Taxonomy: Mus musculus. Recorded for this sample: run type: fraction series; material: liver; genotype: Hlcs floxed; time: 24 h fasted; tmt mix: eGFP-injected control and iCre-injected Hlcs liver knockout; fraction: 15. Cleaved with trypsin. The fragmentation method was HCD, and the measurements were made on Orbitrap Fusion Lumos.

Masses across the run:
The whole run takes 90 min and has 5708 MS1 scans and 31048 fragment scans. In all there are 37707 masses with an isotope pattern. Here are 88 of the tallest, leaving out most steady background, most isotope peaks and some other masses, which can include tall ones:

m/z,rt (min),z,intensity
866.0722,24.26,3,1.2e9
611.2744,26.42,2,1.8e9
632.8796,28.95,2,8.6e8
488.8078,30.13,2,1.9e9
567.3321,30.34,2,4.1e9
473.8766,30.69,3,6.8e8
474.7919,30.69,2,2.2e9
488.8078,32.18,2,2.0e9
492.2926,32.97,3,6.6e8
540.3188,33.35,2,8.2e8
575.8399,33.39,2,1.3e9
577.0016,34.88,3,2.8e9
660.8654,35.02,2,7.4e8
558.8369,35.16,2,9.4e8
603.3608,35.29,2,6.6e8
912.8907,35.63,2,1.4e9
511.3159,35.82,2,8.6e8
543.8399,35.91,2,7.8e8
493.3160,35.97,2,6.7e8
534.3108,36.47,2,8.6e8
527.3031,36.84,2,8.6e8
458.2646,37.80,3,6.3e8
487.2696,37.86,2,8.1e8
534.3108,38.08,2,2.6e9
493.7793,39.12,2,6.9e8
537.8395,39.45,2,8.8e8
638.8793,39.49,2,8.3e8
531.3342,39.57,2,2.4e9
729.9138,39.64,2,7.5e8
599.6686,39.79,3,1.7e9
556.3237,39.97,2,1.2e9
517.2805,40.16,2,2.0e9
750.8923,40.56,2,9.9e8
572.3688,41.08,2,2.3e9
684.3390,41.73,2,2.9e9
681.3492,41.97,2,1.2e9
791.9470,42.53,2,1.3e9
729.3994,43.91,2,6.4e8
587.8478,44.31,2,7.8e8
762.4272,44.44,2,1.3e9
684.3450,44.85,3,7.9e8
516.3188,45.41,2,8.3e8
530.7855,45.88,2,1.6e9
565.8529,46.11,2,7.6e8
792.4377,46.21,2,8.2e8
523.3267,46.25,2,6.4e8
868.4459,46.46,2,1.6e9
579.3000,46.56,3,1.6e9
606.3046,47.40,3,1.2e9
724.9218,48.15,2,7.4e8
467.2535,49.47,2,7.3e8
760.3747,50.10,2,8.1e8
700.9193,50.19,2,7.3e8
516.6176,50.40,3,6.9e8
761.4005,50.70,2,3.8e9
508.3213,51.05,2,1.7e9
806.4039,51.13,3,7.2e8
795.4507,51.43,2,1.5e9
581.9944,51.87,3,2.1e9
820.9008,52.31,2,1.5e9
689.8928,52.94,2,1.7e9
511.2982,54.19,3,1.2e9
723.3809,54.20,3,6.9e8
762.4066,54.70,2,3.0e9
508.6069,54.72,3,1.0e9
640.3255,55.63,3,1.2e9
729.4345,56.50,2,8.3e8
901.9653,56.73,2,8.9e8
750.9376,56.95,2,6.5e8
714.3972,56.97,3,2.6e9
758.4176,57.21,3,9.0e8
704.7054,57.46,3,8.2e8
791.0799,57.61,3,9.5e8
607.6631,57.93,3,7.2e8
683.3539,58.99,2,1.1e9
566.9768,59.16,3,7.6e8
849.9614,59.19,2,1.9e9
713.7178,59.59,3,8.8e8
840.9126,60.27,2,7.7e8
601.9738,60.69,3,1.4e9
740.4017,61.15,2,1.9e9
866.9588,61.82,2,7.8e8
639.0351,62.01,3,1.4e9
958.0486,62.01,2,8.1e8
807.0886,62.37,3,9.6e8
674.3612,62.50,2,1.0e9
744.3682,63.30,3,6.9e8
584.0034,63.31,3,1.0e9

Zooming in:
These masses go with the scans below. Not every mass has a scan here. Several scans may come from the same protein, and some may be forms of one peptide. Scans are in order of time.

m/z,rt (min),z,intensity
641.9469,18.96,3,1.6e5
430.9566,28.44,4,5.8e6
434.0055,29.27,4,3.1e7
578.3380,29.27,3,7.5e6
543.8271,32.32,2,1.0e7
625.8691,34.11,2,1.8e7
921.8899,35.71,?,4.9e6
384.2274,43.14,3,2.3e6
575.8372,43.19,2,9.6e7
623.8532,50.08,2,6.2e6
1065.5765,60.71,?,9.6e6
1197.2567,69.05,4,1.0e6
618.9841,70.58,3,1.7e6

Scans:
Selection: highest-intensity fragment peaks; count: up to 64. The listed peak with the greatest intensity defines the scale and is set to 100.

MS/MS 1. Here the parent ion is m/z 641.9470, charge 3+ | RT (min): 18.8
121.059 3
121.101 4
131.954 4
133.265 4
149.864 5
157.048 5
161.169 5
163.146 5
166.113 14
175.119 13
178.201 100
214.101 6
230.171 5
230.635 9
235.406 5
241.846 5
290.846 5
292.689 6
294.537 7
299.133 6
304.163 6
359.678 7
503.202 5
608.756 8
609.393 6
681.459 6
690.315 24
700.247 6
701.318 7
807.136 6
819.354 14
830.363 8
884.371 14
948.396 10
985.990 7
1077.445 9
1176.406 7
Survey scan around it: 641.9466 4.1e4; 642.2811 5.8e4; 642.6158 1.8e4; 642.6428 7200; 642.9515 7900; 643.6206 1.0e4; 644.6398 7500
Assigned peaks: y1 = 175.12 | y2(2+) = 166.11 | y3(2+) = 230.64 | y5(2+) = 359.68 | b4 = 690.32 | b5 = 819.35 | b6 = 948.40 | b7 = 1077.45 | y5-17 = 701.32 | y6-17 = 830.36 | y9-18(2+) = 608.76 | intact tag = 230.17
Ranked matches:
#1 (tmt)-ESEDEEEEEEERR 99%
From: Transmembrane protein 132E (Tmem132e, Q6IEE6)

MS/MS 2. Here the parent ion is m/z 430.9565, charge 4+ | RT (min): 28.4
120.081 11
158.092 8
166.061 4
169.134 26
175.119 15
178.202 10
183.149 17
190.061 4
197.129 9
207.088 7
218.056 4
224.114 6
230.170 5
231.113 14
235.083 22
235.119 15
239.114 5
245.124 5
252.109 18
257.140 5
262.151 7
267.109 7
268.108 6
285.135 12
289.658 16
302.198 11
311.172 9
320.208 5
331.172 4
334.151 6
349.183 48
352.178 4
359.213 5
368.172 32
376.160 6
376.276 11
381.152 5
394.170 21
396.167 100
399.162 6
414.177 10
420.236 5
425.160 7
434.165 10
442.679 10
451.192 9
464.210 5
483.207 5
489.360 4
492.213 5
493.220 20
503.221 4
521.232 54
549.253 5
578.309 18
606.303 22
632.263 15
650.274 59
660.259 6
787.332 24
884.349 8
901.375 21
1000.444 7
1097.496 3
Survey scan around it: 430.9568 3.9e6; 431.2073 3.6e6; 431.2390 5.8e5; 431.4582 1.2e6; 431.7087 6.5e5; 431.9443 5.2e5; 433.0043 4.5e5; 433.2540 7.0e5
Assigned peaks: y1 = 175.12 | y2 = 262.15 | y3 = 349.18 | y4 = 464.21 | y5 = 521.23 | y6 = 650.27 | y7 = 787.33 | y7(2+) = 394.17 | y8 = 901.38 | y8(2+) = 451.19 | y9 = 1000.44 | y9(3+) = 334.15 | y10 = 1097.50 | y10(2+) = 549.25 | b3 = 414.18 | y1-17 = 158.09 | y2-17 = 245.12 | y3-18 = 331.17 | y5-18 = 503.22 | y6-18 = 632.26 | y8-17 = 884.35 | y8-17(2+) = 442.68 | y9-17(2+) = 492.21 | b3-18 = 396.17 | b4-18 = 493.22 | b5-18 = 606.30 | b6-18(2+) = 352.18 | internal PV-28 = 169.13 | internal PV = 197.13 | internal NH-28 = 224.11 | internal HP = 235.12 | internal HE-28 = 239.11 | internal NH = 252.11 | internal FH-28 = 257.14 | internal HE = 267.11 | internal FH = 285.14 | internal PVN = 311.17 | internal NHE = 381.15 | immonium F = 120.08
Ranked matches:
#1 EFHPLPVNHEGDSSR 99%
From: FGGY carbohydrate kinase domain-containing protein (Fggy, A2AJL3)

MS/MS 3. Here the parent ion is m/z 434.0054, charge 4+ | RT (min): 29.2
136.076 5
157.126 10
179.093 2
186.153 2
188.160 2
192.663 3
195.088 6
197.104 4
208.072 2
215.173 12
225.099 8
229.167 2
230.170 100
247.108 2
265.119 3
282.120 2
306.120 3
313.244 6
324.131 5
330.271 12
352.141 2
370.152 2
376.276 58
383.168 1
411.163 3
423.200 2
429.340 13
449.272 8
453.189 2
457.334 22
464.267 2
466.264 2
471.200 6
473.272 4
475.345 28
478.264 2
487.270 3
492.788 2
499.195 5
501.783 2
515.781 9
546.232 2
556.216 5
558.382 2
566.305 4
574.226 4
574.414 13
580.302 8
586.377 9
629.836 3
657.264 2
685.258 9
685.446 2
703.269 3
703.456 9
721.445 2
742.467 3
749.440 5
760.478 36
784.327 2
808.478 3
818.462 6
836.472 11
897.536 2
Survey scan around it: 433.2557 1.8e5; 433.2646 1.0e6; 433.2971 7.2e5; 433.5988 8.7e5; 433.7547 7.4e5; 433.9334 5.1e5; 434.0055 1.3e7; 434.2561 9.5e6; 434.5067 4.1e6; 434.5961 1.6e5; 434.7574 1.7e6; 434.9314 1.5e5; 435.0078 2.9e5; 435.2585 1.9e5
Assigned peaks: y1 = 376.28 | y2 = 475.35 | y3 = 574.41 | y4 = 703.46 | y5 = 760.48 | y6 = 897.54 | y6(2+) = 449.27 | y7(2+) = 492.79 | b2 = 457.33 | b3 = 586.38 | b4 = 749.44 | b5 = 836.47 | b6(2+) = 487.27 | b7(2+) = 515.78 | b8(2+) = 580.30 | b9(2+) = 629.84 | y4-18 = 685.45 | y5-18 = 742.47 | b5-18 = 818.46 | b6-18(2+) = 478.26 | a1 = 330.27 | a2 = 429.34 | a3 = 558.38 | a4 = 721.45 | a5 = 808.48 | internal HG = 195.09 | internal SH-28 = 197.10 | internal SH = 225.10 | internal SHG = 282.12 | internal HGE-18 = 306.12 | internal HGE = 324.13 | internal SHGE = 411.16 | internal HGEV = 423.20 | immonium Y = 136.08 | intact tag = 230.17
Ranked matches:
#1 (tmt)-KVEYSHGEVVK(tmt) 55%
#2 K(tmt)VEYSHGEVVK(tmt) 45%
These differ only in where the modification sits.
From: Complement factor H (Cfh, P06909)

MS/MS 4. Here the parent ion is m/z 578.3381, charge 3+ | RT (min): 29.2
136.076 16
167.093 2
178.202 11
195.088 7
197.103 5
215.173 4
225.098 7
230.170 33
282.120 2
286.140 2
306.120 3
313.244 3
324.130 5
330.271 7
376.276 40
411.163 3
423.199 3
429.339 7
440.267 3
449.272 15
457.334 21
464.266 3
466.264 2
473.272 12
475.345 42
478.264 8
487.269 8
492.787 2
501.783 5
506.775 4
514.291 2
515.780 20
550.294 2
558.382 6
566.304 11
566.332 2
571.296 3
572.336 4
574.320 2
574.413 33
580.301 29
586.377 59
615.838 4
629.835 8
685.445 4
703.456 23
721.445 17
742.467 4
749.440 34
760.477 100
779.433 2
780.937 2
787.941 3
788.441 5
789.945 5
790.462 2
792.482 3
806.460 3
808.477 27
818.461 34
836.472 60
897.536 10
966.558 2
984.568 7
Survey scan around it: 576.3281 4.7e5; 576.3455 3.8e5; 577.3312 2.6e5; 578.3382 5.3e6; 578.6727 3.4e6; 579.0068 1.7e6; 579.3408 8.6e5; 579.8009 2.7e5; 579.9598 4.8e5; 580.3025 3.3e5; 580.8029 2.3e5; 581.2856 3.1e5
Assigned peaks: y1 = 376.28 | y2 = 475.35 | y3 = 574.41 | y4 = 703.46 | y5 = 760.48 | y6 = 897.54 | y6(2+) = 449.27 | y7 = 984.57 | y7(2+) = 492.79 | y8(2+) = 574.32 | b2 = 457.33 | b3 = 586.38 | b4 = 749.44 | b5 = 836.47 | b6(2+) = 487.27 | b7(2+) = 515.78 | b8(2+) = 580.30 | b9(2+) = 629.84 | y4-18 = 685.45 | y5-18 = 742.47 | y6-18(2+) = 440.27 | y7-18 = 966.56 | b5-18 = 818.46 | b6-18(2+) = 478.26 | b7-18(2+) = 506.78 | b8-18(2+) = 571.30 | a1 = 330.27 | a2 = 429.34 | a3 = 558.38 | a4 = 721.45 | a5 = 808.48 | precursor-18(3+) = 572.34 | internal HG-28 = 167.09 | internal HG = 195.09 | internal SH-28 = 197.10 | internal SH = 225.10 | internal SHG = 282.12 | internal GEV = 286.14 | internal HGE-18 = 306.12 | internal HGE = 324.13 | internal SHGE = 411.16 | internal HGEV = 423.20 | immonium Y = 136.08 | intact tag = 230.17
Ranked matches:
#1 K(tmt)VEYSHGEVVK(tmt) 75%
#2 (tmt)-KVEYSHGEVVK(tmt) 25%
These differ only in where the modification sits.
From: Complement factor H (Cfh, P06909)

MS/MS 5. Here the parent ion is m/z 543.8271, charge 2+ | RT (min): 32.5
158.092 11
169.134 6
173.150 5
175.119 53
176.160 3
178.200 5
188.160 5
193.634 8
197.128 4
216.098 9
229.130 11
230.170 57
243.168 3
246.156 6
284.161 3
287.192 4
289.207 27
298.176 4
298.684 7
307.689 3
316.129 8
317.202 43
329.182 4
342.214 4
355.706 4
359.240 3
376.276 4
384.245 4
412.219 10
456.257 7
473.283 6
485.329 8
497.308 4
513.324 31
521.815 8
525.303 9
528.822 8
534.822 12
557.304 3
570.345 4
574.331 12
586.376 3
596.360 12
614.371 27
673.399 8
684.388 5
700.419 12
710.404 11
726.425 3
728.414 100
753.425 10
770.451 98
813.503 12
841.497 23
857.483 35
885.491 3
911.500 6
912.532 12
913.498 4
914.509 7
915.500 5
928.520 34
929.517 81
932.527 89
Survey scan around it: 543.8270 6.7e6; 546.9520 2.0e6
Assigned peaks: y1 = 175.12 | y2 = 246.16 | y3 = 359.24 | y4 = 473.28 | y5 = 574.33 | y6 = 673.40 | y7 = 770.45 | b1 = 317.20 | b3 = 513.32 | b4 = 614.37 | b5 = 728.41 | b6 = 841.50 | b7 = 912.53 | y1-17 = 158.09 | y2-17 = 229.13 | y3-17 = 342.21 | y4-17 = 456.26 | y5-17 = 557.30 | y7-17 = 753.43 | b4-18 = 596.36 | b5-18 = 710.40 | a1 = 289.21 | a3 = 485.33 | a4 = 586.38 | a5 = 700.42 | a6 = 813.50 | precursor-18(2+) = 534.82 | internal PV-28 = 169.13 | internal PV = 197.13 | internal TN = 216.10 | internal PVT = 298.18 | internal TNI = 329.18 | internal PVTN = 412.22 | internal PVTNI = 525.30 | intact tag = 230.17
Ranked matches:
#1 (tmt)-SPVTNIAR 99%
From: AP-2 complex subunit mu (Ap2m1, P84091)

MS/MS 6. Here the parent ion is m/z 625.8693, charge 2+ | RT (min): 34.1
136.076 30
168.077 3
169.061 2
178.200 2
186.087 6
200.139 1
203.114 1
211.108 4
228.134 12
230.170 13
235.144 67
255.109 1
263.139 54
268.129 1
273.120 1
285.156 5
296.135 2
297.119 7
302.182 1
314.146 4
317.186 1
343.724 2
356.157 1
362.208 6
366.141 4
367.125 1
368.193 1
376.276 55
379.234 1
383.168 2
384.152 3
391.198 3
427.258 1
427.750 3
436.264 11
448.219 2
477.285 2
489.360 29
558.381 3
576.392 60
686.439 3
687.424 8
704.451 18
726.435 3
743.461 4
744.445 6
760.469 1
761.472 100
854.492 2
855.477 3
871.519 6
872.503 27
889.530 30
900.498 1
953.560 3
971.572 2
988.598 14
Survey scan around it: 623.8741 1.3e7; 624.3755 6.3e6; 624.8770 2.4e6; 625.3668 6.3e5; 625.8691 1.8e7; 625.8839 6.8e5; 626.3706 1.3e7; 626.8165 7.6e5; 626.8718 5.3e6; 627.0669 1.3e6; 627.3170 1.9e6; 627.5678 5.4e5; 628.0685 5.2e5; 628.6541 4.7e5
Assigned peaks: y1 = 376.28 | y2 = 489.36 | y3 = 576.39 | y4 = 704.45 | y5 = 761.47 | y6 = 889.53 | y7 = 988.60 | b2 = 263.14 | b3 = 362.21 | y3-18 = 558.38 | y4-18 = 686.44 | y4-17 = 687.42 | y4-18(2+) = 343.72 | y5-18 = 743.46 | y5-17 = 744.45 | y6-18 = 871.52 | y6-17 = 872.50 | y6-18(2+) = 436.26 | y7-17 = 971.57 | a2 = 235.14 | internal QG = 186.09 | internal VQ-28 = 200.14 | internal VQ = 228.13 | internal GQS-18 = 255.11 | internal GQS = 273.12 | internal VQG = 285.16 | internal QGQ = 314.15 | internal YVQ = 391.20 | internal YVQG = 448.22 | immonium Y = 136.08 | intact tag = 230.17
Ranked matches:
#1 VYVQGQSLK(tmt) 99%
From: Complement factor H (Cfh, P06909)

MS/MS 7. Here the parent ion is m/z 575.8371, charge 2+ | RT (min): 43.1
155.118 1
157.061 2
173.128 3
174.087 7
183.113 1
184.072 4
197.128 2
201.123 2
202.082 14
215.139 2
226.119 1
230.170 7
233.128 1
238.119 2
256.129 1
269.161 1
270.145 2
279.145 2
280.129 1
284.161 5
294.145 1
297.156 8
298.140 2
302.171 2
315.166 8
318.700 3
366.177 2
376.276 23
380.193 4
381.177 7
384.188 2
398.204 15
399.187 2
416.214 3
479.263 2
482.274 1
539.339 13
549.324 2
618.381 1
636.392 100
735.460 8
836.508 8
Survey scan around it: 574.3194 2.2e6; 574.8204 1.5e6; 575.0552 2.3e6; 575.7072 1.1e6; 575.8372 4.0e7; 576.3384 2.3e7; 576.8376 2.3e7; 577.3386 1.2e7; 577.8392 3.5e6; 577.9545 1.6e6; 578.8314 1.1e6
Assigned peaks: y1 = 376.28 | y2 = 539.34 | y3 = 636.39 | y4 = 735.46 | y5 = 836.51 | b2 = 202.08 | b3 = 315.17 | b4 = 416.21 | y3-18 = 618.38 | b2-18 = 184.07 | b3-18 = 297.16 | b3-17 = 298.14 | b4-18 = 398.20 | b4-17 = 399.19 | a2 = 174.09 | internal SI-28 = 173.13 | internal SI-18 = 183.11 | internal VP = 197.13 | internal SI = 201.12 | internal IT = 215.14 | internal SIT-18 = 284.16 | internal SIT = 302.17 | intact tag = 230.17
Ranked matches:
#1 NSITVPYK(tmt) 99%
From: Transcriptional activator protein Pur-alpha (Pura, P42669)

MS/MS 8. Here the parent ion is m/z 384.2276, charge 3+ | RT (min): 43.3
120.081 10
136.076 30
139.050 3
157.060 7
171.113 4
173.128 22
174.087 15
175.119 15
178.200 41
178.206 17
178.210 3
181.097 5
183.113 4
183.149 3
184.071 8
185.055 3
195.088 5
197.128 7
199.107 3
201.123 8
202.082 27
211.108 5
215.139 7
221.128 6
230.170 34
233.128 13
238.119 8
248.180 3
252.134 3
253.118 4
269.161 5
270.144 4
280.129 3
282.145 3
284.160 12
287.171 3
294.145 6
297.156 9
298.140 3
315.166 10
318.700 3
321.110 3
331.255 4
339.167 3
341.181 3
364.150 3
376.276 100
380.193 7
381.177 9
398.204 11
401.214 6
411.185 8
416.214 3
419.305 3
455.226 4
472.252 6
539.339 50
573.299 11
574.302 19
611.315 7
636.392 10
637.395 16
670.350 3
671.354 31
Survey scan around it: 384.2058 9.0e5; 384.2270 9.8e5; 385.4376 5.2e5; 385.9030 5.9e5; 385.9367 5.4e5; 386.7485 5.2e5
The same neutral mass as scan 7, at another charge and at about the same time. The peaks in common include scan 7's b2, b3, b4, y1, y2 and y3.
Assigned peaks: y1 = 376.28 | y2 = 539.34 | y3 = 636.39 | y3(2+) = 318.70 | b2 = 202.08 | b3 = 315.17 | b4 = 416.21 | b2-18 = 184.07 | b2-17 = 185.06 | b3-18 = 297.16 | b3-17 = 298.14 | b4-18 = 398.20 | a2 = 174.09 | a3 = 287.17 | internal SI-28 = 173.13 | internal SI-18 = 183.11 | internal VP = 197.13 | internal SI = 201.12 | internal IT = 215.14 | immonium Y = 136.08 | intact tag = 230.17
Ranked matches:
#1 NSITVPYK(tmt) 99%
From: Transcriptional activator protein Pur-alpha (Pura, P42669)

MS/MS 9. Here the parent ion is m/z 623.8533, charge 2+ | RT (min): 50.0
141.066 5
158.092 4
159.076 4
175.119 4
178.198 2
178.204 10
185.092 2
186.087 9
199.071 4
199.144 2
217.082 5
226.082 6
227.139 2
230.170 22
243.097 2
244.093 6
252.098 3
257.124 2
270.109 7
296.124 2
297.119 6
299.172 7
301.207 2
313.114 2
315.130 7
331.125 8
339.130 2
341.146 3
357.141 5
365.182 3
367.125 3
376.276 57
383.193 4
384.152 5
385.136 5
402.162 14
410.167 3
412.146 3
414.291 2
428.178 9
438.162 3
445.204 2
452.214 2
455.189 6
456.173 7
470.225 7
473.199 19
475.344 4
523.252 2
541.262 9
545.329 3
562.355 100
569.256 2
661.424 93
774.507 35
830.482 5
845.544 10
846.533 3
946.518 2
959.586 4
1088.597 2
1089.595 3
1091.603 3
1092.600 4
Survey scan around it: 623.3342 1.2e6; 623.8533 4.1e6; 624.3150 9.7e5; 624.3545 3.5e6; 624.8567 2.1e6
Assigned peaks: y1 = 376.28 | y2 = 562.36 | y3 = 661.42 | y4 = 774.51 | y5 = 845.54 | y6 = 959.59 | b2 = 159.08 | b4 = 402.16 | b5 = 473.20 | y2-17 = 545.33 | b2-18 = 141.07 | b3-18 = 270.11 | b4-18 = 384.15 | b4-17 = 385.14 | b5-18 = 455.19 | b5-17 = 456.17 | b6-17 = 569.26 | a5 = 445.20 | internal NA-28 = 158.09 | internal NA = 186.09 | internal SE-18 = 199.07 | internal SE = 217.08 | internal EN-18 = 226.08 | internal EN = 244.09 | internal ENA-18 = 297.12 | internal NAI = 299.17 | internal SEN-18 = 313.11 | internal ENA = 315.13 | internal SEN = 331.13 | intact tag = 230.17
Ranked matches:
#1 ASENAIVWK(tmt) 99%
From: AP-2 complex subunit mu (Ap2m1, P84091)

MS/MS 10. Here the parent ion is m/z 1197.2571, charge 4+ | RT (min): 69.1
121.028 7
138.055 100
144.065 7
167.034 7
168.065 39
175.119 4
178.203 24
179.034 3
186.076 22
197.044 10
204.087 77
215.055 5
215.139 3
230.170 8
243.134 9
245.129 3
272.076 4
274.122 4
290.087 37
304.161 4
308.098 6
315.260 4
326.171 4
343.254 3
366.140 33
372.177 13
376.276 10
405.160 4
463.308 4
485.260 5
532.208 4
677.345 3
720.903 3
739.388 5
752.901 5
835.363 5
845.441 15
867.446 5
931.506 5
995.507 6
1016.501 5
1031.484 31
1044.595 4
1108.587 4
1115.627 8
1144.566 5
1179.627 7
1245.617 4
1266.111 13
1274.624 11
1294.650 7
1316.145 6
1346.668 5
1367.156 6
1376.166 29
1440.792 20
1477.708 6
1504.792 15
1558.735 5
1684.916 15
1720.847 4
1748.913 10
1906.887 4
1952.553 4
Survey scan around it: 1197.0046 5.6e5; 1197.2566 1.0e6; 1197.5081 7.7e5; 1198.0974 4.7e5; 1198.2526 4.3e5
Assigned peaks: y1 = 175.12 | y2 = 304.16 | y6 = 835.36 | y8 = 1031.48 | y9 = 1144.57 | y10 = 1245.62 | y11 = 1346.67 | b1 = 343.25 | b5 = 845.44 | b7 = 1016.50 | a1 = 315.26 | ox HexNAc fragment = 138.06 | ox HexNAc fragment = 144.07 | ox HexNAc-2H2O = 168.07 | ox HexNAc-H2O = 186.08 | ox HexNAc = 204.09 | ox NeuGc-H2O = 290.09 | ox NeuGc = 308.10 | ox HexHexNAc = 366.14 | Y0(2+) = 1274.62 | Y1(2+) = 1376.17 | Y2(2+) = 1477.71 | Y3(2+) = 1558.74 | internal TL = 215.14 | internal IE = 243.13 | internal C(cam)I = 274.12 | internal IEE = 372.18 | internal C(cam)IEE = 532.21 | intact tag = 230.17
Ranked matches:
#1 (tmt)-IQC(cam)VDGN(HexNAc4Hex5NeuGc2)WTTLPVC(cam)IEEER with an M+1 precursor 90%
From: Complement factor H (Cfh, P06909)

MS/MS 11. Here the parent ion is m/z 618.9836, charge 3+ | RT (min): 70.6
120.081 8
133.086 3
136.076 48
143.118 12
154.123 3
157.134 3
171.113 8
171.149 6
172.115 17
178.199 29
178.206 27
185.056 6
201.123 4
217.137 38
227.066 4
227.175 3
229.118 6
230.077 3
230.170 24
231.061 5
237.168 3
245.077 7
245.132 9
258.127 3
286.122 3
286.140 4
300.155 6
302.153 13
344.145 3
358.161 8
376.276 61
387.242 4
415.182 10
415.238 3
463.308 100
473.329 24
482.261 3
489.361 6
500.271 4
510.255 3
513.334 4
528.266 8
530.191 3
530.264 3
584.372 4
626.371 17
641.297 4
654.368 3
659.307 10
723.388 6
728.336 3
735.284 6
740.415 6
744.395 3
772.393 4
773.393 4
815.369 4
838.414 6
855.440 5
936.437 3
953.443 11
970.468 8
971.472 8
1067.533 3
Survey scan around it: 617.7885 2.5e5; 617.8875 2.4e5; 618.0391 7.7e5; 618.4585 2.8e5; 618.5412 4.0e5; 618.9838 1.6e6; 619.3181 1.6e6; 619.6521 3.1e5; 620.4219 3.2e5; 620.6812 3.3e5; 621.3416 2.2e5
Assigned peaks: y1 = 376.28 | y2 = 463.31 | y3 = 626.37 | y4 = 740.42 | y5 = 855.44 | y6 = 970.47 | b2 = 245.13 | b3 = 302.15 | b4 = 415.24 | b6 = 659.31 | b7 = 772.39 | y4-17 = 723.39 | y5-17 = 838.41 | y6-17 = 953.44 | b6-18 = 641.30 | a2 = 217.14 | a4 = 387.24 | a7 = 744.40 | internal IG-28 = 143.12 | internal IG = 171.11 | internal DL-28 = 201.12 | internal ED-18 = 227.07 | internal LI = 227.18 | internal DL = 229.12 | internal DN = 230.08 | internal DD = 231.06 | internal ED = 245.08 | internal GLE = 300.16 | internal IDD = 344.15 | internal LED = 358.16 | internal GLED = 415.18 | immonium Y = 136.08 | intact tag = 230.17 | y6 M+1 = 971.47
Ranked matches:
#1 MIGLEDLIDDNYSK(tmt) 99%
From: FGGY carbohydrate kinase domain-containing protein (Fggy, A2AJL3)

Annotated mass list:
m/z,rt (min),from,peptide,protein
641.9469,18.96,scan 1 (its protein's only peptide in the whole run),(tmt)-ESEDEEEEEEERR,Tmem132e (rests on one peptide)
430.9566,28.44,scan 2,EFHPLPVNHEGDSSR,Fggy
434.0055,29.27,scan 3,(tmt)-KVEYSHGEVVK(tmt) (site uncertain),Cfh
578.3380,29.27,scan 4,K(tmt)VEYSHGEVVK(tmt) (site uncertain),Cfh
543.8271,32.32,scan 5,(tmt)-SPVTNIAR,Ap2m1
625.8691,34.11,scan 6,VYVQGQSLK(tmt),Cfh
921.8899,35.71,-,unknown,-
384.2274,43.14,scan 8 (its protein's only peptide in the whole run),NSITVPYK(tmt),Pura (rests on one peptide)
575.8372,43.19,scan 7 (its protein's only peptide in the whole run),NSITVPYK(tmt),Pura (rests on one peptide)
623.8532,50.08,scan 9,ASENAIVWK(tmt),Ap2m1
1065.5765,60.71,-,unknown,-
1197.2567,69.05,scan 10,(tmt)-IQC(cam)VDGN(HexNAc4Hex5NeuGc2)WTTLPVC(cam)IEEER with an M+1 precursor,Cfh
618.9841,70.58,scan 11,MIGLEDLIDDNYSK(tmt),Fggy

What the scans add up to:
- Scans 2 and 11: 2 peptides of FGGY carbohydrate kinase domain-containing protein (Fggy, A2AJL3). These scans cover residues 96-110 and 210-223 of its 552 residues.
- Scans 3, 4, 6 and 10: 3 peptides of Complement factor H (Cfh, P06909). These scans cover residues 405-413, 645-655 and 670-688 of its 1234 residues.
- Scans 5 and 9: 2 peptides of AP-2 complex subunit mu (Ap2m1, P84091). These scans cover residues 45-52 and 346-354 of its 435 residues.